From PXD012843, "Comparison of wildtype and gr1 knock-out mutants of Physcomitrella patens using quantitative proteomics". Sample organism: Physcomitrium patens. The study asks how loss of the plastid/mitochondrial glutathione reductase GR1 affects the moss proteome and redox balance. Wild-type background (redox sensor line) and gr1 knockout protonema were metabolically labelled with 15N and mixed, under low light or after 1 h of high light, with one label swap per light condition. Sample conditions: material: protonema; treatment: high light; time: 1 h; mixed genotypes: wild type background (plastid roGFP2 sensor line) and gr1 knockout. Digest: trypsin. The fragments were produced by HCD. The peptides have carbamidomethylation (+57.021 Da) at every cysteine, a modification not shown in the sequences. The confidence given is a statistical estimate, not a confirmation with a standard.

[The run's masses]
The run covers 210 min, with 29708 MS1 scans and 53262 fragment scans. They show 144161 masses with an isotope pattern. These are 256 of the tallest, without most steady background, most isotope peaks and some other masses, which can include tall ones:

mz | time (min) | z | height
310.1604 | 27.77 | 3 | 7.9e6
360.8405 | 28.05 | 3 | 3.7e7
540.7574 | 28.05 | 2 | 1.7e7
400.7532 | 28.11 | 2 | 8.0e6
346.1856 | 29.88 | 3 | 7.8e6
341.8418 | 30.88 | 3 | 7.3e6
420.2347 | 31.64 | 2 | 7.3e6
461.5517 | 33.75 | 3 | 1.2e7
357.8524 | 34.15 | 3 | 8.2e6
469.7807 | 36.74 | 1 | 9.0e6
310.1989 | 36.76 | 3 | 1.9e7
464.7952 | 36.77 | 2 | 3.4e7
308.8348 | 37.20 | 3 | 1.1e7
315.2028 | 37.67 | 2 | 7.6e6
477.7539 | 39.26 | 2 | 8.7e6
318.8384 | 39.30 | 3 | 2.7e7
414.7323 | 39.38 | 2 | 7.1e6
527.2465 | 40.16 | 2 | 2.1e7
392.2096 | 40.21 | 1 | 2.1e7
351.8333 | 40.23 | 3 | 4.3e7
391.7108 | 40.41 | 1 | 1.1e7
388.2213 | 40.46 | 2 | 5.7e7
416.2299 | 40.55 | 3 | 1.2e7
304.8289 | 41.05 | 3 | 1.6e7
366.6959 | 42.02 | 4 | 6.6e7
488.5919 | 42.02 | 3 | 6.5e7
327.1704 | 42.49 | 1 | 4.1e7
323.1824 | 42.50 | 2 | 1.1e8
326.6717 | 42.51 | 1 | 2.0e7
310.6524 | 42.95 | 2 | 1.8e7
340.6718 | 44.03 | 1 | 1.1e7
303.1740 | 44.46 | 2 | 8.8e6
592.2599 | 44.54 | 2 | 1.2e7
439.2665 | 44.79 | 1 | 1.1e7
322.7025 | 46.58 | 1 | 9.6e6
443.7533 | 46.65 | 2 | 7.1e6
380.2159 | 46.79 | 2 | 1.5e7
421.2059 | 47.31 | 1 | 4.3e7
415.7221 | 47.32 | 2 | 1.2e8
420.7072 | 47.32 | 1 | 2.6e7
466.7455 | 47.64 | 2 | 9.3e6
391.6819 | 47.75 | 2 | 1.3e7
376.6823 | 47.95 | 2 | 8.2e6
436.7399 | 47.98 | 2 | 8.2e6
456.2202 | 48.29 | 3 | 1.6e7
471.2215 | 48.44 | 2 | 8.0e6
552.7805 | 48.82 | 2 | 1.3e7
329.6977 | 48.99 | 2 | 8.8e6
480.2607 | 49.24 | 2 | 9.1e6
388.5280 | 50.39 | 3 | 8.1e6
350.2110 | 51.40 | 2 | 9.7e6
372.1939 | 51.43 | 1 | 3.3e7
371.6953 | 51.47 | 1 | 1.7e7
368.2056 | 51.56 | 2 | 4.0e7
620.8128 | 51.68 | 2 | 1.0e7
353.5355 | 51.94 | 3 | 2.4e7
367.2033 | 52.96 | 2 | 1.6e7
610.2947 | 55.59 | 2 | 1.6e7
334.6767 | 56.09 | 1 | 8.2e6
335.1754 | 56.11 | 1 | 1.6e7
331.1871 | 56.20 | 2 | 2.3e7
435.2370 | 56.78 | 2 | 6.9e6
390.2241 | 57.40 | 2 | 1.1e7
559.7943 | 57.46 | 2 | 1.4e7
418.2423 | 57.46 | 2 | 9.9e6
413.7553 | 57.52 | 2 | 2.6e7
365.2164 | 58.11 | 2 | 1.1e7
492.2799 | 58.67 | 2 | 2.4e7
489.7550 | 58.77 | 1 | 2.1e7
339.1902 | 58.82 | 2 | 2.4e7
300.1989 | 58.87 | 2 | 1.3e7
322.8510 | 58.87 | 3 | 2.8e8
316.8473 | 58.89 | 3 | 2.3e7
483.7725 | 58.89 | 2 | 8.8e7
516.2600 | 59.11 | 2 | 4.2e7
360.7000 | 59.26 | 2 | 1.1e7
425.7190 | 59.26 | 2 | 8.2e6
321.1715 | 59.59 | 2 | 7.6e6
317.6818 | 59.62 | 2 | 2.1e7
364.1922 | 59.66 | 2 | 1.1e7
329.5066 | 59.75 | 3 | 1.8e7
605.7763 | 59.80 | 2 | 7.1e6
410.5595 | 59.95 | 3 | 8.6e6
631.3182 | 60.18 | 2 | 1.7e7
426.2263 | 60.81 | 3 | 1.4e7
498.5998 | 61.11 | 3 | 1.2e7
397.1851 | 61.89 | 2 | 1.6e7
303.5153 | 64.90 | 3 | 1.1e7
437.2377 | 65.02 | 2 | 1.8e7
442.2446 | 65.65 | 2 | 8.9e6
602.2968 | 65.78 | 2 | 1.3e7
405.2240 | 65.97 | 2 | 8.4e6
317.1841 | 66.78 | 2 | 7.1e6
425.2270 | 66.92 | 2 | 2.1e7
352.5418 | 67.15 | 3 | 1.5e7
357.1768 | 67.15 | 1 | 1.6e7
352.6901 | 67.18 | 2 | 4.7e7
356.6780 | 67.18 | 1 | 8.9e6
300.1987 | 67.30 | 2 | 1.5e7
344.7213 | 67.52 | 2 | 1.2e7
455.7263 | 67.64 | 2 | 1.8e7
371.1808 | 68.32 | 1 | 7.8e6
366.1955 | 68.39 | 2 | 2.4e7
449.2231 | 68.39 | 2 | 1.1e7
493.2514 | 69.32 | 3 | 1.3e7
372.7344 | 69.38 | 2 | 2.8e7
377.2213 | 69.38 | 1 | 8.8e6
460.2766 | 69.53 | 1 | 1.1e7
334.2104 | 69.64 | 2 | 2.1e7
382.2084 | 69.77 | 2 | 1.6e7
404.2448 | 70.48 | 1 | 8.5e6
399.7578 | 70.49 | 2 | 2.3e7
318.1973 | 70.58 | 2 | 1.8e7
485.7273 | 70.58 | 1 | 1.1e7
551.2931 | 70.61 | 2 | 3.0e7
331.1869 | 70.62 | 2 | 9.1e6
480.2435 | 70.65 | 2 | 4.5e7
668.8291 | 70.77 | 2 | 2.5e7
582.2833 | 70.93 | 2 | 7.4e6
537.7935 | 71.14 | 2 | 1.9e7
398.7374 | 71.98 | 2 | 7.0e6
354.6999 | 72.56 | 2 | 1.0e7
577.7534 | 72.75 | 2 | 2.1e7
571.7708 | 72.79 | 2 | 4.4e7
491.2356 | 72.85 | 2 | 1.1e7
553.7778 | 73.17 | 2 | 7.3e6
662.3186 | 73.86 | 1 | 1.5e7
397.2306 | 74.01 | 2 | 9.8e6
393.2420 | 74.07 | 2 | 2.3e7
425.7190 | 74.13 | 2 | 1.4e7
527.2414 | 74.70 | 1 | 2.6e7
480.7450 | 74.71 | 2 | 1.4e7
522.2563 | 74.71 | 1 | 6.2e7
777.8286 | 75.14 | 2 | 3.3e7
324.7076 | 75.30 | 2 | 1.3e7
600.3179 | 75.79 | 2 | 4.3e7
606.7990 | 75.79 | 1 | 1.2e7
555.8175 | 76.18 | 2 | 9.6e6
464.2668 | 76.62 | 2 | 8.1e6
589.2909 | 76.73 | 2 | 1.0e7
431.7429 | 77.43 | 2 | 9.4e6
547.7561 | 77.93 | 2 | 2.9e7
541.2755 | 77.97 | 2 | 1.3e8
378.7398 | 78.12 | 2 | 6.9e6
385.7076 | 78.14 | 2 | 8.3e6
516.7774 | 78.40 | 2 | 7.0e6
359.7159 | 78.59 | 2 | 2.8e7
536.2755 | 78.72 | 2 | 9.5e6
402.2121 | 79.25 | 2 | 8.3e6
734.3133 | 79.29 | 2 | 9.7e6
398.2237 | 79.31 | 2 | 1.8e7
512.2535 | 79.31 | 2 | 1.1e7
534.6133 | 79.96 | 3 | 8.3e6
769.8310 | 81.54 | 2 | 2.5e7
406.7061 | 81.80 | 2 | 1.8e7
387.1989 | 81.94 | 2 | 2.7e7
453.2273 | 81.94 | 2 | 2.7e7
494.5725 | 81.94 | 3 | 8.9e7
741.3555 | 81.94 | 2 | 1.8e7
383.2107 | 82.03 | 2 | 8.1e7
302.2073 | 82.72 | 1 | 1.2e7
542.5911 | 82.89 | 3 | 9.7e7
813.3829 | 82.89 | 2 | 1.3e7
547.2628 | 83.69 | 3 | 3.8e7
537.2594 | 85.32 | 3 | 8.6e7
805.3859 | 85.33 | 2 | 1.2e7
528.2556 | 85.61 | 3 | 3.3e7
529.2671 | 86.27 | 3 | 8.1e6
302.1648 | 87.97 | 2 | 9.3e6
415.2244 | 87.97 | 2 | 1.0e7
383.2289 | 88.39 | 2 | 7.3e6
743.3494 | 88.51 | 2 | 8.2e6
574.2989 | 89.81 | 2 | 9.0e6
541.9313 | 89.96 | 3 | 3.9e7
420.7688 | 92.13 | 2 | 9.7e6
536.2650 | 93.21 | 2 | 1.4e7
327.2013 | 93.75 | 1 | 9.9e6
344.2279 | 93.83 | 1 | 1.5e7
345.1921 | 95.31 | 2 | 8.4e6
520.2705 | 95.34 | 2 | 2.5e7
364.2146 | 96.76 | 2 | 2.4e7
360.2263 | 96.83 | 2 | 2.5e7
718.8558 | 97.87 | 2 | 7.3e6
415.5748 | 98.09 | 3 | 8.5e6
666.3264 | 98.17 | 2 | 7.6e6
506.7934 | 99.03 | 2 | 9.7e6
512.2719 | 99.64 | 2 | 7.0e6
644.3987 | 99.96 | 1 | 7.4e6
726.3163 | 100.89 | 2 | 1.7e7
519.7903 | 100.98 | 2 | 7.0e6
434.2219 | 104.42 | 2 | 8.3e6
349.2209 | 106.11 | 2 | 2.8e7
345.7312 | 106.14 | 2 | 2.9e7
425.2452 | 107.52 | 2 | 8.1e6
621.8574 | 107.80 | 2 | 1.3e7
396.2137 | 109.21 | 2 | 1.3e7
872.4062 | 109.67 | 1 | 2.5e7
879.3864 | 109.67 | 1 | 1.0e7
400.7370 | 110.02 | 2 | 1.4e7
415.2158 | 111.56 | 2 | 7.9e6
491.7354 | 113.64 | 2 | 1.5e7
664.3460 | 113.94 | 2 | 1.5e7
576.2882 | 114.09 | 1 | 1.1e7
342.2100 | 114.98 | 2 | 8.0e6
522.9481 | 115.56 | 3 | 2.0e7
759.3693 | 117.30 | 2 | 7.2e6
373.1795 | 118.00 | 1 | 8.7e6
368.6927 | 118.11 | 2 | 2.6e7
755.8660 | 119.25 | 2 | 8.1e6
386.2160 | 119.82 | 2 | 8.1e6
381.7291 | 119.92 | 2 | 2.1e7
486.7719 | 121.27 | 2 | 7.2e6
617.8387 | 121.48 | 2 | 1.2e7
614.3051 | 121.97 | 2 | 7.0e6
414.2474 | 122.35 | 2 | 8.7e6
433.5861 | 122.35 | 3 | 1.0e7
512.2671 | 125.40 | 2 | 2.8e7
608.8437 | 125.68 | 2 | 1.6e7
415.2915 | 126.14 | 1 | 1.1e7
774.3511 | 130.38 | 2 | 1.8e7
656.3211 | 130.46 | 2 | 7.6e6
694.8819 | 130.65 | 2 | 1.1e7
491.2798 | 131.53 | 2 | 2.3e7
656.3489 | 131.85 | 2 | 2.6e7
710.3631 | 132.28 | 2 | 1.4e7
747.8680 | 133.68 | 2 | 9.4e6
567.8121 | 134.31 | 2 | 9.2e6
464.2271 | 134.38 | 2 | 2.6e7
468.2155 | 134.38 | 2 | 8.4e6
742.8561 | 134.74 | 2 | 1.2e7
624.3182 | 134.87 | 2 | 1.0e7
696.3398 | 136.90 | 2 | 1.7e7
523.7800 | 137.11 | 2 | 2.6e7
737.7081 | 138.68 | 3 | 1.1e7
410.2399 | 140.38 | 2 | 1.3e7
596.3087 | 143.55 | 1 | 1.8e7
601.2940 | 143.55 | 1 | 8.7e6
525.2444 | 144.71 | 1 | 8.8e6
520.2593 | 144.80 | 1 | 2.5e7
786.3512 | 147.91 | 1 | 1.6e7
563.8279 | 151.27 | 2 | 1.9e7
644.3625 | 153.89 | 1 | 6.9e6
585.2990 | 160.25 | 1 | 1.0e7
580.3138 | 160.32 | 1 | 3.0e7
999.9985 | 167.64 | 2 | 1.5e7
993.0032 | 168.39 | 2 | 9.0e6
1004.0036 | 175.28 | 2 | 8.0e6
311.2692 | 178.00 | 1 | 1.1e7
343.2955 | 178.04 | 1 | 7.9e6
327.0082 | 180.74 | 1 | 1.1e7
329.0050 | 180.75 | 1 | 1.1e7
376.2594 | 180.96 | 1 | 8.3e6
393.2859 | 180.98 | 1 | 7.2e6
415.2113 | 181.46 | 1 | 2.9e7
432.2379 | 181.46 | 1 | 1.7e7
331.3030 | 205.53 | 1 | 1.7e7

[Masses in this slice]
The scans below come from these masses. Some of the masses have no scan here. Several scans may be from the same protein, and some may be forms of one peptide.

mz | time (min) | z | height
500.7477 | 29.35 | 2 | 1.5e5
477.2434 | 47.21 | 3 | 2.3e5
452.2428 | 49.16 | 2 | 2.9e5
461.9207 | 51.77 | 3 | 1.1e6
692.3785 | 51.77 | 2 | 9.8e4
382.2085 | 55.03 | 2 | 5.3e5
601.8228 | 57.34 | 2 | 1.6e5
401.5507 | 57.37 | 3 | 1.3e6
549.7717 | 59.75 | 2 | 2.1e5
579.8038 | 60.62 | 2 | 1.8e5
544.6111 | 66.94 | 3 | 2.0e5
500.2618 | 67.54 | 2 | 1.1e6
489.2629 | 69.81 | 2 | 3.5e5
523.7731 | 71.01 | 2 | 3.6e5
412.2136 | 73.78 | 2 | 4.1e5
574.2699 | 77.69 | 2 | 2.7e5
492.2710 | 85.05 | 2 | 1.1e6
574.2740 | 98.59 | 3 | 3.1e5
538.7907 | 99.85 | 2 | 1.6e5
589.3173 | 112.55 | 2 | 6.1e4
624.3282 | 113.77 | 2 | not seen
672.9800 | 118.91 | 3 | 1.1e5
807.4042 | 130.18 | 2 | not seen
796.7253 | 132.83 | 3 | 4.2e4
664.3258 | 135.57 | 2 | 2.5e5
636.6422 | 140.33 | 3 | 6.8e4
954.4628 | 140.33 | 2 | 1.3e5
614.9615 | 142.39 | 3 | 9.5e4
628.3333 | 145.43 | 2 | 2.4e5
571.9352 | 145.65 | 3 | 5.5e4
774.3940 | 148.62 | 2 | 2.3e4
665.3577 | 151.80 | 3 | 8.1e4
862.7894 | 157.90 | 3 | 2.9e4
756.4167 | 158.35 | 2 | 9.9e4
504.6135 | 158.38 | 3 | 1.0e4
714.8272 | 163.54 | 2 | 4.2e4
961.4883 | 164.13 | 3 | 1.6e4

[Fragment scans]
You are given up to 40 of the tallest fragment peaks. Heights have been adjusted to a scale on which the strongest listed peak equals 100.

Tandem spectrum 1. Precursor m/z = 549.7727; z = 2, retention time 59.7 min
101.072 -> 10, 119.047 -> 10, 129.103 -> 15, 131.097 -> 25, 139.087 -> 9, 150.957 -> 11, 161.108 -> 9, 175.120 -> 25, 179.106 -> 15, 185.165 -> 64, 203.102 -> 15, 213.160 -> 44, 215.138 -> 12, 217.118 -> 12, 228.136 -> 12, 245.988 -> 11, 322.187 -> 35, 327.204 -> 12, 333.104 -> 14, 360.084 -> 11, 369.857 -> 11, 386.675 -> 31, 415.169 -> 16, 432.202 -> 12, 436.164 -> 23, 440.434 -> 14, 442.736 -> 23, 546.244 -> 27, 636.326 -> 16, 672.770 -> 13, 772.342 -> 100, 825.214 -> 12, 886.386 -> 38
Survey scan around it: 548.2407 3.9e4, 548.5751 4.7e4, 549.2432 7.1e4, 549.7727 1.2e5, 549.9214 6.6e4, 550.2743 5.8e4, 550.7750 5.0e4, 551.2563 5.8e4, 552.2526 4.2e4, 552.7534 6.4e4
Putative peptide: VLNPENPCR
Reliability: 0.99
What each peak is: y1 175.12, a2 185.17, b2 213.16, internal-LN 228.14, b3 327.20, y6++ 386.68, y3 432.20, y4 546.24, y6 772.34, y7 886.39

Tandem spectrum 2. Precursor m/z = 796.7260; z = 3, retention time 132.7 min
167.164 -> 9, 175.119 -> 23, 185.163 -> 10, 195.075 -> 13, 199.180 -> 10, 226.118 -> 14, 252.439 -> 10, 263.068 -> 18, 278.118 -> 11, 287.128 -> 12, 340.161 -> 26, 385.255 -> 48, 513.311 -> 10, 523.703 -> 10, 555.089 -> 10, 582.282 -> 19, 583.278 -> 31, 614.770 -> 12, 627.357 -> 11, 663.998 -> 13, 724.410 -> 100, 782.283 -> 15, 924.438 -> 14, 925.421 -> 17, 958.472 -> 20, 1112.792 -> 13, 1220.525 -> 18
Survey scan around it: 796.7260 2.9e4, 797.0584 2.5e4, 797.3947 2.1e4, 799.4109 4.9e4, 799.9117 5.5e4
Putative peptide: ETSPQNSVVIIDM(+15.99)SM(+15.99)PNQPLR
Reliability: 0.90
What each peak is: y1 175.12, internal-PQ 226.12, internal-DM(+15.99) 263.07, internal-PQN 340.16, y3 385.26, y4 513.31, y5 627.36, y6 724.41, b9-H2O 924.44, b9-NH3 925.42, y8 958.47, y10 1220.53

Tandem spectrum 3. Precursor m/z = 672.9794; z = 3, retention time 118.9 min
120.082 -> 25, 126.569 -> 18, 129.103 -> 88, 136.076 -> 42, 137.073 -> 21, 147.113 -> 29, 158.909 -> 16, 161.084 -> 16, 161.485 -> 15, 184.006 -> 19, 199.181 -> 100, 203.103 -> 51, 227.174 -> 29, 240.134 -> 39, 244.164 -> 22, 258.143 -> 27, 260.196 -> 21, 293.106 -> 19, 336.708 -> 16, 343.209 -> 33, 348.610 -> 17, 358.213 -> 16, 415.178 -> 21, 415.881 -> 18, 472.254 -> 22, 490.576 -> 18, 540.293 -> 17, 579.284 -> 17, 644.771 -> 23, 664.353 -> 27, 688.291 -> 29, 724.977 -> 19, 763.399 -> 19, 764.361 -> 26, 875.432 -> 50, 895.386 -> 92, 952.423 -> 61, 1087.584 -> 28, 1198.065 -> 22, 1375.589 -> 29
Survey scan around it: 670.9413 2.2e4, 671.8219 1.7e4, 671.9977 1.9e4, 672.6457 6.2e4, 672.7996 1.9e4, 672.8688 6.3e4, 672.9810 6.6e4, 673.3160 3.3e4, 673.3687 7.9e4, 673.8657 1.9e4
Putative peptide: ILGDEISHEEEEYEAPR as its M+1 isotope
Reliability: 0.85
What each peak is: immonium Y 136.08, a2 199.18, b2 227.17, y3 343.21, y4 472.25, y10++ 644.77, y11++ 688.29, y6 764.36, y15++ 895.39, y11 1375.59

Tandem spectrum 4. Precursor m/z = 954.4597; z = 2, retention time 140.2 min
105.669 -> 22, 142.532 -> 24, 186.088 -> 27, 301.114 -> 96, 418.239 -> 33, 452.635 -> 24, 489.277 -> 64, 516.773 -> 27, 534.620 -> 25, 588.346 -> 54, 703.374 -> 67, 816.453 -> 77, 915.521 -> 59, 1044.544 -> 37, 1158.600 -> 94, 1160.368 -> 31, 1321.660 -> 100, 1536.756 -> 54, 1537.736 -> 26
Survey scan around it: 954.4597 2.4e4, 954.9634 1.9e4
Putative peptide: ANDASQYNEVIDVASGVR
Reliability: 0.99
What each peak is: b2 186.09, b3 301.11, y4 418.24, y5 489.28, y6 588.35, y7 703.37, y8 816.45, y9 915.52, y11 1158.60, y12 1321.66, y14 1536.76

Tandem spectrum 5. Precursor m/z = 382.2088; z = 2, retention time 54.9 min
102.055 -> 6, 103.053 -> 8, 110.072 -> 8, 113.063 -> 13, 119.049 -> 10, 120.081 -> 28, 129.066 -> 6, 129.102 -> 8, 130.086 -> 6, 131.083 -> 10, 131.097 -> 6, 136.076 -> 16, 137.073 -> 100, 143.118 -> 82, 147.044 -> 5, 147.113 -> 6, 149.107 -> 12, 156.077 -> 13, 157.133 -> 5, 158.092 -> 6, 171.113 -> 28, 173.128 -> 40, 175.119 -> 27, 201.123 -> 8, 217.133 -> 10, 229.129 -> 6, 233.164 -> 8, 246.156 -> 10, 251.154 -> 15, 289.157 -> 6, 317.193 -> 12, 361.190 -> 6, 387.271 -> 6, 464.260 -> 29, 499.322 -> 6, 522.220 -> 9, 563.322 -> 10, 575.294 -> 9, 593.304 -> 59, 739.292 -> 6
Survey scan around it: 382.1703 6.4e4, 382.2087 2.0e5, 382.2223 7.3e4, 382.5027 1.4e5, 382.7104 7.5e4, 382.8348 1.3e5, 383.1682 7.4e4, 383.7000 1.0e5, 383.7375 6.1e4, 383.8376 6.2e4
Putative peptide: AVEFAAR
Reliability: 0.95
What each peak is: immonium E 102.06, immonium F 120.08, a2 143.12, y1-NH3 158.09, b2 171.11, y1 175.12, y2-NH3 229.13, y2 246.16, y3 317.19, y4 464.26, y5-H2O 575.29, y5 593.30

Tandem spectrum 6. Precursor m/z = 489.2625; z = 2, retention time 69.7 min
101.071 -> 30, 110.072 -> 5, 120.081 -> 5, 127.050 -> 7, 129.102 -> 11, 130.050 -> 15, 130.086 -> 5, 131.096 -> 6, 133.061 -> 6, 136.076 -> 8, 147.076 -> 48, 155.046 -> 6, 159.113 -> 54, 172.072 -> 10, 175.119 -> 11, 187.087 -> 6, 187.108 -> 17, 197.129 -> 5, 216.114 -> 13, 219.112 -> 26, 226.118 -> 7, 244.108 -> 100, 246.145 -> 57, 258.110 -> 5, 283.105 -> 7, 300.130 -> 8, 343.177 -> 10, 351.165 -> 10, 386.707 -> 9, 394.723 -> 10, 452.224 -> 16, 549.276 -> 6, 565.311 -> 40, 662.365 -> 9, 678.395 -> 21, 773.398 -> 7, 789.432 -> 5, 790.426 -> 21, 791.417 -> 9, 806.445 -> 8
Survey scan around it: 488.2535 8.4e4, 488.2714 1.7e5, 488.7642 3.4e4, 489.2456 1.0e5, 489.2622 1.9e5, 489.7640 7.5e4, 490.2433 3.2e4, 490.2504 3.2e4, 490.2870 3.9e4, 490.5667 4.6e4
Putative peptide: GNQIINYR
Reliability: 0.99
What each peak is: immonium Q 101.07, immonium Y 136.08, b2-NH3 155.05, b2 172.07, y1 175.12, b3-NH3 283.11, b3 300.13, y3 452.22, y4 565.31, y5 678.40, y6-NH3 789.43, y6 806.45

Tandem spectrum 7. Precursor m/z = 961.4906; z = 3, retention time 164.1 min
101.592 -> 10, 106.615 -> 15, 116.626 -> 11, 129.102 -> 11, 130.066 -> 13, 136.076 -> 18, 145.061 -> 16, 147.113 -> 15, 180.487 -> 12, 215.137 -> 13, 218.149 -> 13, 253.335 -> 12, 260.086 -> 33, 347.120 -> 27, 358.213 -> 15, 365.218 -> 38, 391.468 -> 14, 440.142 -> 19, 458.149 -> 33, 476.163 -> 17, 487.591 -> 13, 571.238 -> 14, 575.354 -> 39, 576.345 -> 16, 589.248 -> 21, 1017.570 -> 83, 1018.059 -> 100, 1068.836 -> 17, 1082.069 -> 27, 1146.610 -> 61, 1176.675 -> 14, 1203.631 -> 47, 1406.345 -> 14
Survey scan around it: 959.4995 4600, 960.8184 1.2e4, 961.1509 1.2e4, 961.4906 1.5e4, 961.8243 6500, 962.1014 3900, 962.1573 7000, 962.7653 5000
Putative peptide: SGDSELEEPIAIRPTSETVMYPIFAK as its M+2 isotope
Reliability: 0.90
What each peak is: y1-H2O 129.10, immonium Y 136.08, b2 145.06, y1 147.11, y2 218.15, b3 260.09, b4 347.12, internal-PIF 358.21, y3 365.22, b5-H2O 458.15, b5 476.16, b6-H2O 571.24, y5 575.35, b6 589.25, y18++ 1017.57, y19++ 1082.07, y20++ 1146.61

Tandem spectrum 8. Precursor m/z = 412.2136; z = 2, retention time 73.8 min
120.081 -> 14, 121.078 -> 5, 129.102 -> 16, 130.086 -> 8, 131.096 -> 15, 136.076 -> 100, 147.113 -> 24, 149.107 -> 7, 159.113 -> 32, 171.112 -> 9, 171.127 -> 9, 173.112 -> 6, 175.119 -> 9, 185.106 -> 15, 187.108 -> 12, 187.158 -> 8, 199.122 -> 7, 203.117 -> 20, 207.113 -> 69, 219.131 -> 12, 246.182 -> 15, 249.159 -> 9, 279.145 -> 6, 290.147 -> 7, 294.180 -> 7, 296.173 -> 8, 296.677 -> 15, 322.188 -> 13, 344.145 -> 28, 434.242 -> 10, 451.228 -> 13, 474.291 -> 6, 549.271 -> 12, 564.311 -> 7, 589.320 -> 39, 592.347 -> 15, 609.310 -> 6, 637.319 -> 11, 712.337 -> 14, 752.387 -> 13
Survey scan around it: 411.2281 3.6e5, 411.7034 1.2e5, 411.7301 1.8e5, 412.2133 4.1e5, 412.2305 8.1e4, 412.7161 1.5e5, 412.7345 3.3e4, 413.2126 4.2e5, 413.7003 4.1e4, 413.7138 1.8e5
Putative peptide: AYDDLVK
Reliability: 0.99
What each peak is: y1-H2O 129.10, y1-NH3 130.09, immonium Y 136.08, y1 147.11, a2 207.11, y2 246.18, internal-DDL 344.15, y4 474.29, y5 589.32, y6 752.39

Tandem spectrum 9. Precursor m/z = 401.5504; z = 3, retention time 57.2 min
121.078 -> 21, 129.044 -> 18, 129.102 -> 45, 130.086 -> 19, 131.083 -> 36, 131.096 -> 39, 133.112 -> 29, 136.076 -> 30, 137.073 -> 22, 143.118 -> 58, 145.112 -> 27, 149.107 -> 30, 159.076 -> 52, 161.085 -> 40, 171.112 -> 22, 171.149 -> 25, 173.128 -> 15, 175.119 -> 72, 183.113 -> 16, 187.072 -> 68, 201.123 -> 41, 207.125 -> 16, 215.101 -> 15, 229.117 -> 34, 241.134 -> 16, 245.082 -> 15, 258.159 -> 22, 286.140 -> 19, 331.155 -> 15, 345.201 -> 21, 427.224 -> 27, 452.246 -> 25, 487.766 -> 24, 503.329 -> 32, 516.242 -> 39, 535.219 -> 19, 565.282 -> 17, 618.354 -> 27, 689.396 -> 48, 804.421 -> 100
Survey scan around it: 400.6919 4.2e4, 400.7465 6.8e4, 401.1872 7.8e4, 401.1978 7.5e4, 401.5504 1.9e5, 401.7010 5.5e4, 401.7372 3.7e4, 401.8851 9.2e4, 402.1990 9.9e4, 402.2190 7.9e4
Putative peptide: IDAVDADTVKR
Reliability: 0.99
What each peak is: y1 175.12, a2 201.12, b2 229.12, internal-DAV 286.14, y6++ 345.20, y8++ 452.25, y9++ 487.77, y4 503.33, y5 618.35, y6 689.40, y7 804.42

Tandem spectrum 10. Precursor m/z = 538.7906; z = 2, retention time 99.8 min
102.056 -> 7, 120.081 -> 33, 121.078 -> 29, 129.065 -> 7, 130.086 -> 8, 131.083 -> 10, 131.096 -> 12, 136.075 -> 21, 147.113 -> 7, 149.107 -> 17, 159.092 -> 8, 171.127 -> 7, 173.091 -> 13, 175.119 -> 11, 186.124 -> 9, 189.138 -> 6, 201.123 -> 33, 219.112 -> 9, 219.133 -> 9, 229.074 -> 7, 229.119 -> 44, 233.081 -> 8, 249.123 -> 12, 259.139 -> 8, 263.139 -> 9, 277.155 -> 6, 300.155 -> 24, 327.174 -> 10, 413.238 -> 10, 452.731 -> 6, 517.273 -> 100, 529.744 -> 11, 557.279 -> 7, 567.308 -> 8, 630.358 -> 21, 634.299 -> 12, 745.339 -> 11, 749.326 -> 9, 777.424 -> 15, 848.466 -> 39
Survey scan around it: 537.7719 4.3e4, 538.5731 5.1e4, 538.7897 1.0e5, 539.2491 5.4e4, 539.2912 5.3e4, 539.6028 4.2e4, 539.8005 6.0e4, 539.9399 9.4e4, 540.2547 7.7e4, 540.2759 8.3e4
Putative peptide: VEAFIPSTGR
Reliability: 0.99
What each peak is: immonium E 102.06, immonium F 120.08, y1 175.12, a2 201.12, internal-AF 219.11, b2 229.12, y5++ 259.14, b3 300.16, y5 517.27, y6 630.36, y7 777.42, y8 848.47

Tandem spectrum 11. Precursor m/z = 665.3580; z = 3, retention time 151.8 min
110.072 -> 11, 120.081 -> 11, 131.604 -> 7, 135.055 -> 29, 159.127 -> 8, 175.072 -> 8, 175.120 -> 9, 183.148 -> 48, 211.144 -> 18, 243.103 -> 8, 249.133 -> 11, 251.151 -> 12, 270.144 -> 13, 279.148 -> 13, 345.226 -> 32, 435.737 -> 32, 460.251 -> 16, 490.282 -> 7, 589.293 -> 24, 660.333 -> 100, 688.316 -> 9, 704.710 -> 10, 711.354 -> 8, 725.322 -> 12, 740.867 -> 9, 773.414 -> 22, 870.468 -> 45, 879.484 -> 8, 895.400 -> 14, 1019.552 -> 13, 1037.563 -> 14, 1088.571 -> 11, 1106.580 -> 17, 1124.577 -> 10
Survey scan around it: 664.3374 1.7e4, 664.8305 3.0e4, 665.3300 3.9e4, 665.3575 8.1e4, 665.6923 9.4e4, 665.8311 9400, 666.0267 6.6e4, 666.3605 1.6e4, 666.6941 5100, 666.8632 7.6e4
Putative peptide: SSLLLHLDGTSPIAEDIGR
Reliability: 0.99
What each peak is: immonium H 110.07, b2 175.07, y1 175.12, internal-PI-CO 183.15, internal-PI 211.14, internal-LH 251.15, b3-H2O 270.14, y3 345.23, y8++ 435.74, y4 460.25, y5 589.29, y6 660.33, y14++ 740.87, y7 773.41, y8 870.47, b8 879.48, b10-H2O 1019.55, b10 1037.56, b11-H2O 1106.58, b11 1124.58

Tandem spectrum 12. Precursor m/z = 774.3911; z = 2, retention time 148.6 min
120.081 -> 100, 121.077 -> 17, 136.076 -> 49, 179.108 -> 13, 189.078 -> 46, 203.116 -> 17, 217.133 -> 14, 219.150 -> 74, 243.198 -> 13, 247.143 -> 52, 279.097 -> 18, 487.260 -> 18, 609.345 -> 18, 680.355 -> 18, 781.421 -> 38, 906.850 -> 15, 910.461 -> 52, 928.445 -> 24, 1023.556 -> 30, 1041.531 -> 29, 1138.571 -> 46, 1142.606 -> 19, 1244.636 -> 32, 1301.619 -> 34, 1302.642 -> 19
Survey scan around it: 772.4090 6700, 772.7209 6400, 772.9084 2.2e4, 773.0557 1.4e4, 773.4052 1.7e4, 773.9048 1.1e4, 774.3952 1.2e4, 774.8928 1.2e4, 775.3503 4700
Putative peptide: FVYDLETATAVYR
Reliability: 0.99
What each peak is: immonium F 120.08, immonium Y 136.08, a2 219.15, b2 247.14, internal-YD 279.10, y5 609.35, y7 781.42, y8 910.46, y9 1023.56, y10 1138.57, y11 1301.62

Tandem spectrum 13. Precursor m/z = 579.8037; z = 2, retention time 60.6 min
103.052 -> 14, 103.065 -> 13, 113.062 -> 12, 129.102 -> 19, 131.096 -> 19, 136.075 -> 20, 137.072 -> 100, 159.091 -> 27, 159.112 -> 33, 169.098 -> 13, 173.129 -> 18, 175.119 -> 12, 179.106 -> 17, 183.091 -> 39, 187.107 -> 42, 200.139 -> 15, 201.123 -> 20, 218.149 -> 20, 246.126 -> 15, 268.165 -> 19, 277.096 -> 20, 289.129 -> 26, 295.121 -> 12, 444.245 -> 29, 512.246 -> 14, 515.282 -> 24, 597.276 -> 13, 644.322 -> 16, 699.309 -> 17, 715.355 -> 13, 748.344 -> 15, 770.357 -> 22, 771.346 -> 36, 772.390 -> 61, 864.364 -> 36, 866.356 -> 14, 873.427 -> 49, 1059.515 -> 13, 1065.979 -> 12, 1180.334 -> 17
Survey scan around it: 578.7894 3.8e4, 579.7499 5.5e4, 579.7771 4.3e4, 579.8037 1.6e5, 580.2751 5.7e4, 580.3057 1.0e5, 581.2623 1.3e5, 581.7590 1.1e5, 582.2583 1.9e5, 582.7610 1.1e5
Putative peptide: VSVTGAEAPEAK
Reliability: 0.99
What each peak is: y1-H2O 129.10, a2 159.11, b2-H2O 169.10, b2 187.11, y2-H2O 200.14, y2-NH3 201.12, y2 218.15, b3-H2O 268.17, b5 444.25, b6 515.28, b7 644.32, b8 715.36, y8 772.39, y9 873.43, y11 1059.52

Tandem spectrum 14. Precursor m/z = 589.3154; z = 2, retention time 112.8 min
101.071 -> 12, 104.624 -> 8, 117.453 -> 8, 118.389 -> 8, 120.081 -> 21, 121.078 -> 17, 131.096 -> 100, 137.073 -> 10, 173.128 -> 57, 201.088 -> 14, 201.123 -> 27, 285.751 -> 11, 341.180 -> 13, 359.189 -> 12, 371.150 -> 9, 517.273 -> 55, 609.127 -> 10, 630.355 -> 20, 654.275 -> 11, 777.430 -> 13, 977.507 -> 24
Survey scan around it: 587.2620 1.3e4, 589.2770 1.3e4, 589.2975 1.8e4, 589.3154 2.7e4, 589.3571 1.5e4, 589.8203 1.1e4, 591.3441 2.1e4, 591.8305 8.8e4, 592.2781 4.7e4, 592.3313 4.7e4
Relative to scan 10, this peptide measures about 101.05 Da heavier. Recurring here: scan 10's y5, y6 and y7.
Putative peptide: TVEAFIPSTGR
Reliability: 0.90
What each peak is: immonium F 120.08, a2 173.13, internal-EA 201.09, b2 201.12, y5 517.27, y6 630.36, y7 777.43, y9 977.51

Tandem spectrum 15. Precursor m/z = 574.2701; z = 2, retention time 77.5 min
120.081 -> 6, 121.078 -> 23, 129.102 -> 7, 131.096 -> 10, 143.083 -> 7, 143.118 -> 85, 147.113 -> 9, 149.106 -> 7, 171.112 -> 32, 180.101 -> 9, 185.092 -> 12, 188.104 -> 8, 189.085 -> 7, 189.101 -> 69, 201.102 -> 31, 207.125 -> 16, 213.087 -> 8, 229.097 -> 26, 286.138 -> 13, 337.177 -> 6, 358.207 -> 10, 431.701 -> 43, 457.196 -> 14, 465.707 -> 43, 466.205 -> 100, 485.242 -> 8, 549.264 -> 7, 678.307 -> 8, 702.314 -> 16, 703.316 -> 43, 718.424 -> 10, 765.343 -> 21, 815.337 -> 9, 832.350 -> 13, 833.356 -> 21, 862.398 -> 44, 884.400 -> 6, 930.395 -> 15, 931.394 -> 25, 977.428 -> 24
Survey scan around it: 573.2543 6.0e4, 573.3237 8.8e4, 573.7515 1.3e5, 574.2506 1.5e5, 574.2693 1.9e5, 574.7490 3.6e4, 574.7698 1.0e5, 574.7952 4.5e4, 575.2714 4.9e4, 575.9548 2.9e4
Putative peptide: GIDPSEECLK
Reliability: 0.99
What each peak is: y1-H2O 129.10, a2 143.12, y1 147.11, b2 171.11, b3 286.14, y7++ 431.70, y4 549.26, y5 678.31, y6 765.34, y7 862.40, y8 977.43

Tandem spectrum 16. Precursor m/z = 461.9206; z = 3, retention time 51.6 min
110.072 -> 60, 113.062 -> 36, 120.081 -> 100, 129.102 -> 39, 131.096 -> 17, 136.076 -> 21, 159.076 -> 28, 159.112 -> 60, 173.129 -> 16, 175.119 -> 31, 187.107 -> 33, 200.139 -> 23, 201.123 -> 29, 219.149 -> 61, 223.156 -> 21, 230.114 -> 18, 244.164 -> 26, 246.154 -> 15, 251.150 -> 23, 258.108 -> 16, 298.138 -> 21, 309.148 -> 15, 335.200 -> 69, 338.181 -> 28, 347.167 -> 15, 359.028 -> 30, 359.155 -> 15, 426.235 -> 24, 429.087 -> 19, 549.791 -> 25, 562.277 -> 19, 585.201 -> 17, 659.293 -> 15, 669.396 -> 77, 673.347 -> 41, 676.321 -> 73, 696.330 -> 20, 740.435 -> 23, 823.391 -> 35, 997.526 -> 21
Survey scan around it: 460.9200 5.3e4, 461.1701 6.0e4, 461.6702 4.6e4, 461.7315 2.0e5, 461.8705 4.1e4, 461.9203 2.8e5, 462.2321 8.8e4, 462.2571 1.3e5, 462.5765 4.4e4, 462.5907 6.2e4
Putative peptide: VSVTGAEAPEAKPK
Reliability: 0.90
What each peak is: y1-H2O 129.10, a2 159.11, b2 187.11, internal-TGA 230.11, y2 244.16, internal-GAE 258.11, internal-EAP 298.14, y6++ 335.20, internal-TGAE 359.16, b5-H2O 426.24, y11++ 549.79, y6 669.40, y10 997.53

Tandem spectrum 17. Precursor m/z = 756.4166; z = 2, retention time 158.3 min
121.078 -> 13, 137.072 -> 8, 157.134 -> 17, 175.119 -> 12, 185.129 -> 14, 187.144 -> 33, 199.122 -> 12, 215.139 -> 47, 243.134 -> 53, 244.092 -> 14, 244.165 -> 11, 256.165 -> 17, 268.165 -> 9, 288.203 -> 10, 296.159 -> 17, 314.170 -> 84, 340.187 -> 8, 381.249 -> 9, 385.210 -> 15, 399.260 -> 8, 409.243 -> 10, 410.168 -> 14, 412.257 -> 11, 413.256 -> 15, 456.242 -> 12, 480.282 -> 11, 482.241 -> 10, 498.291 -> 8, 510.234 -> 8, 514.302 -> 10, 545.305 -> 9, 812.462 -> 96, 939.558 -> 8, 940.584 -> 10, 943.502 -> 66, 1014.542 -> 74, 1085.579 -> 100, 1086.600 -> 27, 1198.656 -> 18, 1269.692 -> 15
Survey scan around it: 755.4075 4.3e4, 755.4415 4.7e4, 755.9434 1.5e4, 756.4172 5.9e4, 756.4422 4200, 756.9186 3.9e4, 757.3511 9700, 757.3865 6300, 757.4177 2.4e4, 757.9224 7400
Putative peptide: ELAIAAMGPIQELR
Reliability: 0.99
What each peak is: internal-LA-CO 157.13, y1 175.12, internal-LA 185.13, a2 215.14, b2 243.13, internal-AIA 256.17, internal-GPI 268.17, y2 288.20, b3-H2O 296.16, b3 314.17, b4-H2O 409.24, b5-H2O 480.28, b5 498.29, y4 545.31, y7 812.46, y8 943.50, y9 1014.54, y10 1085.58, y11 1198.66, y12 1269.69

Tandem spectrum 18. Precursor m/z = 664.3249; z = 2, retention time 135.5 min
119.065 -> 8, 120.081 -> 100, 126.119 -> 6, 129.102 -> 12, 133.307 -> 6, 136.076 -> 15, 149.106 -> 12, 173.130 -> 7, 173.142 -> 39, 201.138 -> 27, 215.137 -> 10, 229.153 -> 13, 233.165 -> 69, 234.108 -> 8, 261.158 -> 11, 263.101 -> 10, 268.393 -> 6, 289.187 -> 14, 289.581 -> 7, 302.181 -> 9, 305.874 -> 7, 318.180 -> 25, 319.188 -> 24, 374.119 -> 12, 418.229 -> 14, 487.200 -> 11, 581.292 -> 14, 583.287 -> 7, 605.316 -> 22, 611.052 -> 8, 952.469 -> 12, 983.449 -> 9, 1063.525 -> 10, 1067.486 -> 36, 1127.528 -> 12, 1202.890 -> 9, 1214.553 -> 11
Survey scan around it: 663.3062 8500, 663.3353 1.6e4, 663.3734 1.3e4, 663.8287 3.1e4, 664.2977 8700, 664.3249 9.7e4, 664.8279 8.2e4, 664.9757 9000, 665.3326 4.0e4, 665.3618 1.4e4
Putative peptide: LFDEELYEAAK
Reliability: 0.99
What each peak is: immonium F 120.08, y1-H2O 129.10, immonium Y 136.08, a2 233.17, b2 261.16, internal-FD 263.10, y3 289.19, internal-DEE 374.12, y4 418.23, internal-DEEL 487.20, y5 581.29, y8 952.47, y9 1067.49, y10 1214.55

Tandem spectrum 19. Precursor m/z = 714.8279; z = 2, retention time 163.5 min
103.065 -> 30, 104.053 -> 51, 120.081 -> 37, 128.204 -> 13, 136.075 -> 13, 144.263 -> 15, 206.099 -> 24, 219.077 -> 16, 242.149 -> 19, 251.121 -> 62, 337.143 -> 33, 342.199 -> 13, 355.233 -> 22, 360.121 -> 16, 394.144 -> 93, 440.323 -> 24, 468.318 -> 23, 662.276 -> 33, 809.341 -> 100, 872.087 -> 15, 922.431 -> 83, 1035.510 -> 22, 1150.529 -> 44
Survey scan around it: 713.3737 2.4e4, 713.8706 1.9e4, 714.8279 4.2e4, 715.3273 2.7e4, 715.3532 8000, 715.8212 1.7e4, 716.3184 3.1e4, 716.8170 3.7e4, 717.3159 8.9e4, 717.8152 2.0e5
Putative peptide: MFDILFEDENR
Reliability: 0.99
What each peak is: immonium M 104.05, immonium F 120.08, a2 251.12, b3 394.14, y5 662.28, y6 809.34, y7 922.43, y8 1035.51, y9 1150.53

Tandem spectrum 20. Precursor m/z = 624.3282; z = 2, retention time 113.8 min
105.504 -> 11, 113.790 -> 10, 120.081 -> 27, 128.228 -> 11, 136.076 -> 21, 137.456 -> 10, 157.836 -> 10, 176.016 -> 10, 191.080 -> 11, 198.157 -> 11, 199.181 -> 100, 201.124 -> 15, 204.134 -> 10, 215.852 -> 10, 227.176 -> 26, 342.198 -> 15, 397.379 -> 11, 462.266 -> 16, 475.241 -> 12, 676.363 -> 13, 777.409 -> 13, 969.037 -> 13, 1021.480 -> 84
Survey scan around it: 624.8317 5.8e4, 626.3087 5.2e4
Putative peptide: LIDETVDSLSR
Reliability: 0.99
What each peak is: a2 199.18, internal-TV 201.12, b2 227.18, b3 342.20, y4 462.27, y6 676.36, y7 777.41, y9 1021.48

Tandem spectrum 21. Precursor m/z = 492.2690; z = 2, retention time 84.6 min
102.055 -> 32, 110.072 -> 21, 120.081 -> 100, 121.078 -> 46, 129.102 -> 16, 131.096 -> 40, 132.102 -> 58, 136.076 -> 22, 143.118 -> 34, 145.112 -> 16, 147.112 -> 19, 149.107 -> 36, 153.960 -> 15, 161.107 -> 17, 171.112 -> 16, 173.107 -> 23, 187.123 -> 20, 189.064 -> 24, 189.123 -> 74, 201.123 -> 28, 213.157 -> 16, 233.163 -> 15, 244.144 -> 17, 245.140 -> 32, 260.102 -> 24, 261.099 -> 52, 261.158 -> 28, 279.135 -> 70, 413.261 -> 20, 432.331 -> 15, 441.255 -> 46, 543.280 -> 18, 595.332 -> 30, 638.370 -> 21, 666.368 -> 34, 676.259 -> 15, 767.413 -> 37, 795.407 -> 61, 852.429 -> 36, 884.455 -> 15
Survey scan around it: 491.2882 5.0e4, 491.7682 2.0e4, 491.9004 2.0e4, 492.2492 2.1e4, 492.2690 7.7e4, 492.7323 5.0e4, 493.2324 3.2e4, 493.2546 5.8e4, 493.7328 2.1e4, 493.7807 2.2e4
Putative peptide: RGNLPGAEGL
Reliability: 0.99
What each peak is: immonium E 102.06, y1 132.10, y2-H2O 171.11, y2 189.12, a4 413.26, b4 441.26, y6 543.28, b6 595.33, a7 638.37, b7 666.37, a8 767.41, b8 795.41, b9 852.43

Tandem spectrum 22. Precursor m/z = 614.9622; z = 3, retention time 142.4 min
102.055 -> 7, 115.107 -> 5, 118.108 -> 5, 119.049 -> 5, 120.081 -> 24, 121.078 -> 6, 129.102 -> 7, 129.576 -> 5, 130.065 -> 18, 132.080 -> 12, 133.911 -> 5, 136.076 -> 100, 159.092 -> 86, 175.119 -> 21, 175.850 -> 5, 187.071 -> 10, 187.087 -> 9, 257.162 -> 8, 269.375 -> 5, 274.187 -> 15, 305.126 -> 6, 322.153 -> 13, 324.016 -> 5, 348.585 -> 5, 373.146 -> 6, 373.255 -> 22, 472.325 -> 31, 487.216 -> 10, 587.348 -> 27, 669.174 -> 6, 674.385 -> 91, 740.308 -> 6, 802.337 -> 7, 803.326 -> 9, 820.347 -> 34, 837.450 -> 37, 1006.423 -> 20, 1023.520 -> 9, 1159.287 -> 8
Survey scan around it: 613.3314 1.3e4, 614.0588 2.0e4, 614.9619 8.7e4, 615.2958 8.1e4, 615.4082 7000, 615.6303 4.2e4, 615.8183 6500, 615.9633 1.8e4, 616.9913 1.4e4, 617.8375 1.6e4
Putative peptide: KDENFGEWYSDVVVR
Reliability: 0.99
What each peak is: immonium E 102.06, immonium F 120.08, immonium Y 136.08, immonium W 159.09, y1 175.12, internal-GE 187.07, b3++ 187.09, y2-NH3 257.16, y2 274.19, y3 373.26, y4 472.33, b4 487.22, y5 587.35, y6 674.39, b7-H2O 802.34, b7-NH3 803.33, b7 820.35, y7 837.45, b8 1006.42, y8 1023.52

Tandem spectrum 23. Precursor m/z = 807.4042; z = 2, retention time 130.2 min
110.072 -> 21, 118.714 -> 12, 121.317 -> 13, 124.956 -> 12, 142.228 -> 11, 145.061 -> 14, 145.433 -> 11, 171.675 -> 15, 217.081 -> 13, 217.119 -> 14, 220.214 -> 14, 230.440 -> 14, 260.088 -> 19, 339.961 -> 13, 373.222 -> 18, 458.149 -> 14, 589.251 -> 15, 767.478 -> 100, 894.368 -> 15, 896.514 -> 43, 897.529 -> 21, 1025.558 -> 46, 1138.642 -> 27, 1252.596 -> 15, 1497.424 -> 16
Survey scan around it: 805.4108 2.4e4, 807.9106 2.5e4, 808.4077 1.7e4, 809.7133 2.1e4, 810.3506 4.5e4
Putative peptide: SGDSELEEPIAIRPT
Reliability: 0.99
What each peak is: b2 145.06, internal-SE 217.08, y2 217.12, b3 260.09, y3 373.22, b5-H2O 458.15, b6 589.25, y7 767.48, y8 896.51, y9 1025.56, y10 1138.64

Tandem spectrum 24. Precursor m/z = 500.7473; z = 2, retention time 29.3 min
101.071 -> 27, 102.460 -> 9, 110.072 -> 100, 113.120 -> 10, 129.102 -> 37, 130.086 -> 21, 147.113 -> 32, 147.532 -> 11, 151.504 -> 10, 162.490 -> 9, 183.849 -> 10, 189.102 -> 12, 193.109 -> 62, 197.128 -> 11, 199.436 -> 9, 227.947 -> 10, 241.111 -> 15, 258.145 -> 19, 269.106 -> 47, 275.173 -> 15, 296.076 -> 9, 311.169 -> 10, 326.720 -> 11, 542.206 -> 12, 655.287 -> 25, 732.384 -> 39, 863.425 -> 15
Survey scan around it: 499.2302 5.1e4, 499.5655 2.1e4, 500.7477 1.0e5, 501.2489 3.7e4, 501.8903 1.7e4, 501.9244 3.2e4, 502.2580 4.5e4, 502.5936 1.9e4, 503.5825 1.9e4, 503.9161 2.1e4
Putative peptide: HMGSELAQK
Reliability: 0.99
What each peak is: immonium Q 101.07, immonium H 110.07, y1-H2O 129.10, y1-NH3 130.09, y1 147.11, a2 241.11, y2-NH3 258.15, b2 269.11, y2 275.17, b5 542.21, b6 655.29, y7 732.38, y8 863.43

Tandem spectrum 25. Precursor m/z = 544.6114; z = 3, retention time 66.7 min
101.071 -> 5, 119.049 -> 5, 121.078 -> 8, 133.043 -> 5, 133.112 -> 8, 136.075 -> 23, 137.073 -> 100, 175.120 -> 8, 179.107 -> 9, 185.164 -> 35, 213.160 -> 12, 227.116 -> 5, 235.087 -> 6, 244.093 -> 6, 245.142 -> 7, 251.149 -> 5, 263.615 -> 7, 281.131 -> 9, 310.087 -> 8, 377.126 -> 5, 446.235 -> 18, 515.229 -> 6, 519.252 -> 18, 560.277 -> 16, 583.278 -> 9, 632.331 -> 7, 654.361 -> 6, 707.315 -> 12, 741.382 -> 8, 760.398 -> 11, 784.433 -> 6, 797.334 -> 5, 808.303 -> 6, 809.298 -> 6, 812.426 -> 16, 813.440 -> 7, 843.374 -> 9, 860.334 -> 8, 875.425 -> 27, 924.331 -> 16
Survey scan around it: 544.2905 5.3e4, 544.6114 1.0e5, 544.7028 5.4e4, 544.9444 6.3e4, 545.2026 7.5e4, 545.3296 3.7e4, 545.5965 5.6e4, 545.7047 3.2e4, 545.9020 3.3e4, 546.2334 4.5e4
Putative peptide: RPITADSALM(+15.99)NPSSR
Reliability: 0.99
What each peak is: y1 175.12, y4 446.24, y5 560.28, b6 654.36, y6 707.32, b7 741.38, a8 784.43, b8 812.43

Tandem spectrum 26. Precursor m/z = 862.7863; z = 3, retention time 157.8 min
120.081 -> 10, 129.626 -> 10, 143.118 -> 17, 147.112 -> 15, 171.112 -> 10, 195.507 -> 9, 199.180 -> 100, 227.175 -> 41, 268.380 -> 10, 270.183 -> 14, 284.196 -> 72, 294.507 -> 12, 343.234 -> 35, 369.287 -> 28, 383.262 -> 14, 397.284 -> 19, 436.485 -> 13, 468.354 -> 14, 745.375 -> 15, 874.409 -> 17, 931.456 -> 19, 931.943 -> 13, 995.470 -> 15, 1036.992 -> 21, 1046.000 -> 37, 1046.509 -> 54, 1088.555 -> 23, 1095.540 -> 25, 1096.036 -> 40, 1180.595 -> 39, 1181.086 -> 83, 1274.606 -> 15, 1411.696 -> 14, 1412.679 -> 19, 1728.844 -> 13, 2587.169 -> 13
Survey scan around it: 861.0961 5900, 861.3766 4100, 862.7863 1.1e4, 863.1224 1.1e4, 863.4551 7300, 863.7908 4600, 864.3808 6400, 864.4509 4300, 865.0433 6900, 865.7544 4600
Putative peptide: LLGLVTQTSVYHWTIEGESEPVK
Reliability: 0.99
What each peak is: internal-LG-CO 143.12, y1 147.11, internal-LG 171.11, a2 199.18, b2 227.18, internal-GLV 270.18, b3 284.20, y3 343.23, a4 369.29, internal-LGLV 383.26, b4 397.28, y7 745.38, y8 874.41, y16++ 931.46, y17++ 995.47, y18-H2O++ 1036.99, y18++ 1046.00, y18++ iso1 1046.51, y10 1088.56, y19++ 1095.54, y19++ iso1 1096.04, y21++ 1180.60, y11 1274.61, y12 1411.70

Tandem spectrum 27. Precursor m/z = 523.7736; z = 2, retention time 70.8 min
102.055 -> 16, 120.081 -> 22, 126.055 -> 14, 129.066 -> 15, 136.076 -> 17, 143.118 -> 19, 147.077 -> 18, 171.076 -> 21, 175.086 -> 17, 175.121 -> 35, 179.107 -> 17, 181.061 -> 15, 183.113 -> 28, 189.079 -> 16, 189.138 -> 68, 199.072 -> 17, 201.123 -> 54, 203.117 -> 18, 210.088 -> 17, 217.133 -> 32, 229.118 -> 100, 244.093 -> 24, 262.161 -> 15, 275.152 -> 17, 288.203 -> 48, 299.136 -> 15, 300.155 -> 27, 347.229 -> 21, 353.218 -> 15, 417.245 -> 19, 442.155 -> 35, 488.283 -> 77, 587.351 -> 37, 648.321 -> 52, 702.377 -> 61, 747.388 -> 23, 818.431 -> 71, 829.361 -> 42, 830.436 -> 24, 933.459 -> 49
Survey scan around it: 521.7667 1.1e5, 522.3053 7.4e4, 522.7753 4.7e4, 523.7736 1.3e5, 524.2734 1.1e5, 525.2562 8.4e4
Against scan 9, the neutral mass is about 156.10 Da lighter. Shared peaks include scan 9's b2. Moved by the same mass: that scan's y4 to 347.23 (y3 here), y7 to 648.32 (y6 here).
Putative peptide: IDAVDADTVK
Reliability: 0.99
What each peak is: a2 201.12, b2 229.12, b3 300.16, y3 347.23, y6 648.32, y7 747.39, y8 818.43, y9 933.46
Probably co-isolated: ESGADVAELR [z=2] - y1 175.12, y2 288.20, y3 417.25, y4 488.28, y5 587.35, y6 702.38, y8 830.44

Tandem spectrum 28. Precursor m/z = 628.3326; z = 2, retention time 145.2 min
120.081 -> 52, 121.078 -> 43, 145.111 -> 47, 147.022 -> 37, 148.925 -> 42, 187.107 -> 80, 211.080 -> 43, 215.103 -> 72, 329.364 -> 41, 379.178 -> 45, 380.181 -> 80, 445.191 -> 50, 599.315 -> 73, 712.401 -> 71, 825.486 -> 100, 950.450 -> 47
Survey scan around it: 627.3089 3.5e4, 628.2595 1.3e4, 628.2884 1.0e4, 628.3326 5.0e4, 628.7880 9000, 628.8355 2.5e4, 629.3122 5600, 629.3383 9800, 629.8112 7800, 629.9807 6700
Putative peptide: VDSELIFAYAK
Reliability: 0.90
What each peak is: immonium F 120.08, a2 187.11, b2 215.10, internal-DSEL 445.19, y5 599.32, y6 712.40, y7 825.49

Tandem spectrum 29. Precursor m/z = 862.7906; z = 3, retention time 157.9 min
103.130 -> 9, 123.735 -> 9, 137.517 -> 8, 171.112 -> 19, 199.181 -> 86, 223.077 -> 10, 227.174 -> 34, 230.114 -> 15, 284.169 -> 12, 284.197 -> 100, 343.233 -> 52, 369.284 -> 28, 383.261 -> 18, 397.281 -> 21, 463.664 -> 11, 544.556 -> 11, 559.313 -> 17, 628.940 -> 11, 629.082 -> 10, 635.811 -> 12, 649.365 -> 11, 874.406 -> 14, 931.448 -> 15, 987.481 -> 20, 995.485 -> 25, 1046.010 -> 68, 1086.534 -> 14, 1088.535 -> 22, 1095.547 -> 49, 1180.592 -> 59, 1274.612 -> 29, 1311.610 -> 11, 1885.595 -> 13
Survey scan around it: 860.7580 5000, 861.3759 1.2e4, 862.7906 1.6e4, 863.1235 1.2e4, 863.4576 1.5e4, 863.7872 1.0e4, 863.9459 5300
Same precursor as scan 26 and at about the same time. Shared peaks include scan 26's y8, y10, y11, y16++, y17++, y18++, y19++ and y21++.
Putative peptide: LLGLVTQTSVYHWTIEGESEPVK
Reliability: 0.99
What each peak is: internal-LG 171.11, a2 199.18, b2 227.17, internal-TQ 230.11, b3 284.20, y3 343.23, a4 369.28, b4 397.28, y5 559.31, y8 874.41, y16++ 931.45, y9 987.48, y17++ 995.49, y18++ 1046.01, y19-H2O++ 1086.53, y10 1088.54, y19++ 1095.55, y21++ 1180.59, y11 1274.61

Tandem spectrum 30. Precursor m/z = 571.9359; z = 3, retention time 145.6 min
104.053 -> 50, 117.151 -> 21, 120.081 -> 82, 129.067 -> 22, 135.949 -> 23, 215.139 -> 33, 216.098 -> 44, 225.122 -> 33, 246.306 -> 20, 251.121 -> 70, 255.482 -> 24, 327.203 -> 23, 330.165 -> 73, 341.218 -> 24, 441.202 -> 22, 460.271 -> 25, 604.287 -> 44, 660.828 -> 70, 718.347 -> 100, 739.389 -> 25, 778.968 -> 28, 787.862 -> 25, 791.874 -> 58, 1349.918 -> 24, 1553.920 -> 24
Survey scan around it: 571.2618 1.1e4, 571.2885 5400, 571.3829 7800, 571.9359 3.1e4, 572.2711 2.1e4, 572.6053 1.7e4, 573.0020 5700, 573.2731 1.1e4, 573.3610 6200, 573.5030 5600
Putative peptide: MFDILFEDENRER
Reliability: 0.90
What each peak is: immonium M 104.05, immonium F 120.08, a2 251.12, y9++ 604.29, y10++ 660.83, y11++ 718.35, y12++ 791.87

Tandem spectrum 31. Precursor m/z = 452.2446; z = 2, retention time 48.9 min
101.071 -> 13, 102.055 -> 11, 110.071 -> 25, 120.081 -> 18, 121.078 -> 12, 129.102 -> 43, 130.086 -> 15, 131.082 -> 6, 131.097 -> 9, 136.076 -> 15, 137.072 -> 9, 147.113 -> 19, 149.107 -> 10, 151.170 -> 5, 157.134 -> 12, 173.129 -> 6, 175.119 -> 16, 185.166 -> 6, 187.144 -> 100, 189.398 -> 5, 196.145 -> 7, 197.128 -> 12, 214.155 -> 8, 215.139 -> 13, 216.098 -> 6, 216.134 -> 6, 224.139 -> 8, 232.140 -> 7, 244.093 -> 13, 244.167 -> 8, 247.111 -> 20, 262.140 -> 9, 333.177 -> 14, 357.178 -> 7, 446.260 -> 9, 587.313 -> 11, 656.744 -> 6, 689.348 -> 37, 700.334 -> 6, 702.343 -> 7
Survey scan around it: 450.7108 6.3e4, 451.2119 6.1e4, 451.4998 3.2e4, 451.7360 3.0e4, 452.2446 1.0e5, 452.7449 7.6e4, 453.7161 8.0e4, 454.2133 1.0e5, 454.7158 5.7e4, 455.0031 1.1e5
Putative peptide: TINEIADK
Reliability: 0.99
What each peak is: immonium E 102.06, y1-H2O 129.10, y1-NH3 130.09, y1 147.11, a2 187.14, b2-H2O 197.13, b2 215.14, internal-NE-CO 216.10, internal-NE 244.09, y2 262.14, y3 333.18, internal-INE 357.18, y4 446.26, y6 689.35

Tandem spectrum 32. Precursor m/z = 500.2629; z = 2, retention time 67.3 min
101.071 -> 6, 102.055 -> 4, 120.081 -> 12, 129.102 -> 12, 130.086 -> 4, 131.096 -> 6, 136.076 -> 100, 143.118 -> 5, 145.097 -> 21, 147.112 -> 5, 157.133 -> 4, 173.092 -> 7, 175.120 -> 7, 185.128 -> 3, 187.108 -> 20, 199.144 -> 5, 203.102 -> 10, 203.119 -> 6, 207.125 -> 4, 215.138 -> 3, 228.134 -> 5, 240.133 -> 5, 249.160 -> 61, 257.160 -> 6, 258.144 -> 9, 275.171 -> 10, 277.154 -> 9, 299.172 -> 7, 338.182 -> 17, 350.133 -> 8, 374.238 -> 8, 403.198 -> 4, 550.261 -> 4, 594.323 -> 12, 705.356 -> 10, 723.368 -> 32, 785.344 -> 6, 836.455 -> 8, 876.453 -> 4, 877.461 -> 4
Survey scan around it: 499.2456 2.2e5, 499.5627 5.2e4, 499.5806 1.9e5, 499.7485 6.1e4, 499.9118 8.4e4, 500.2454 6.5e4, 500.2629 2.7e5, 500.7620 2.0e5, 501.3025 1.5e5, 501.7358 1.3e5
Putative peptide: YIEGYVQK
Reliability: 0.99
What each peak is: immonium Q 101.07, immonium E 102.06, y1-H2O 129.10, y1-NH3 130.09, immonium Y 136.08, y1 147.11, internal-VQ 228.13, a2 249.16, y2-H2O 257.16, y2-NH3 258.14, y2 275.17, b2 277.15, internal-EGY 350.13, y3 374.24, y5 594.32, y6-H2O 705.36, y6 723.37, y7 836.46

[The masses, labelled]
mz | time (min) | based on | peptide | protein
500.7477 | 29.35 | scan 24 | HMGSELAQK | mitochondrial processing peptidase (A9SI85)
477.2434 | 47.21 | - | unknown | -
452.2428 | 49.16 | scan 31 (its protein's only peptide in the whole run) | TINEIADK | Methionine aminopeptidase (A0A2K1J341) (rests on one peptide)
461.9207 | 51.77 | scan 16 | VSVTGAEAPEAKPK | proline--tRNA ligase (A0A2K1L033)
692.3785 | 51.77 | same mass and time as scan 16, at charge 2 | VSVTGAEAPEAKPK | proline--tRNA ligase (A0A2K1L033)
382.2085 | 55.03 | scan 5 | AVEFAAR | Clathrin heavy chain (A9RFW2)
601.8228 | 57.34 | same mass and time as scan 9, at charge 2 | IDAVDADTVKR | mitochondrial processing peptidase (A9SI85)
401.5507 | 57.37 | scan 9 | IDAVDADTVKR | mitochondrial processing peptidase (A9SI85)
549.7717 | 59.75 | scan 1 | VLNPENPCR | a variant or close relative of Clathrin heavy chain (A9RFW2)
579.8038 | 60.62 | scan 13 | VSVTGAEAPEAK | proline--tRNA ligase (A0A2K1L033)
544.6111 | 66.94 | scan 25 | RPITADSALM(+15.99)NPSSR | Clathrin heavy chain (A9RFW2)
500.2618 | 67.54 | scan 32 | YIEGYVQK | Clathrin heavy chain (A9RFW2)
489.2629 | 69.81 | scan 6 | GNQIINYR | Clathrin heavy chain (A9RFW2)
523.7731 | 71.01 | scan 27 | IDAVDADTVK | mitochondrial processing peptidase (A9SI85)
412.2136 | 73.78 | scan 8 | AYDDLVK | Clathrin heavy chain (A9RFW2)
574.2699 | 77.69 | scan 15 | GIDPSEECLK | proline--tRNA ligase (A0A2K1L033)
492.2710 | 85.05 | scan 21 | RGNLPGAEGL | Clathrin heavy chain (A9RFW2)
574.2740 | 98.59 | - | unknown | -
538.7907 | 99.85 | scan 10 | VEAFIPSTGR | proline--tRNA ligase (A0A2K1L033)
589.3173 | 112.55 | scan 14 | TVEAFIPSTGR | proline--tRNA ligase (A0A2K1L033)
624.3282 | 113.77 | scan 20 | LIDETVDSLSR | Succinate dehydrogenase [ubiquinone] flavoprotein subunit, mitochondrial (A9TP02)
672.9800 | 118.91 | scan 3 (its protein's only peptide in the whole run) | ILGDEISHEEEEYEAPR as its M+1 isotope | Mitochondrial glycoprotein (A9STW5) (rests on one peptide)
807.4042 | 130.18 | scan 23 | SGDSELEEPIAIRPT | proline--tRNA ligase (A0A2K1L033)
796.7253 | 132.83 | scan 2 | ETSPQNSVVIIDM(+15.99)SM(+15.99)PNQPLR | Clathrin heavy chain (A9RFW2)
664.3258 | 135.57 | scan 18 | LFDEELYEAAK | Clathrin heavy chain (A9RFW2)
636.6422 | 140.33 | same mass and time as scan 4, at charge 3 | ANDASQYNEVIDVASGVR | Clathrin heavy chain (A9RFW2)
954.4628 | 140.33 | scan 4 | ANDASQYNEVIDVASGVR | Clathrin heavy chain (A9RFW2)
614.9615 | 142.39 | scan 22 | KDENFGEWYSDVVVR | proline--tRNA ligase (A0A2K1L033)
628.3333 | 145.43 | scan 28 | VDSELIFAYAK | Clathrin heavy chain (A9RFW2)
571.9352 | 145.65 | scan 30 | MFDILFEDENRER | proline--tRNA ligase (A0A2K1L033)
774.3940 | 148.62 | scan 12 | FVYDLETATAVYR | Clathrin heavy chain (A9RFW2)
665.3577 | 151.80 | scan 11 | SSLLLHLDGTSPIAEDIGR | mitochondrial processing peptidase (A9SI85)
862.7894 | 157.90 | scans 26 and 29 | LLGLVTQTSVYHWTIEGESEPVK | Clathrin heavy chain (A9RFW2)
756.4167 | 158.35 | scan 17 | ELAIAAMGPIQELR | mitochondrial processing peptidase (A9SI85)
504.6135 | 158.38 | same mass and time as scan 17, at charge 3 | ELAIAAMGPIQELR | mitochondrial processing peptidase (A9SI85)
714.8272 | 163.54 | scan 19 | MFDILFEDENR | proline--tRNA ligase (A0A2K1L033)
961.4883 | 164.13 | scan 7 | SGDSELEEPIAIRPTSETVMYPIFAK as its M+2 isotope | proline--tRNA ligase (A0A2K1L033)

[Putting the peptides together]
- Scans 1, 2, 4, 5, 6, 8, 12, 18, 21, 25, 26, 28, 29 and 32: 13 peptides of Clathrin heavy chain (LOC112293143, A9RFW2) or of its close relatives.
- Scans 7, 10, 13, 14, 15, 16, 19, 22, 23 and 30: 10 peptides of proline--tRNA ligase (LOC112279202, A0A2K1L033). These scans cover residues 25-38, 81-95, 168-193, 285-295, 312-324 and 372-381 of its 567 residues.
- Scans 9, 11, 17, 24 and 27: 5 peptides of mitochondrial processing peptidase (LOC112293601, A9SI85). These scans cover residues 339-347, 413-431, 449-459 and 469-482 of its 496 residues.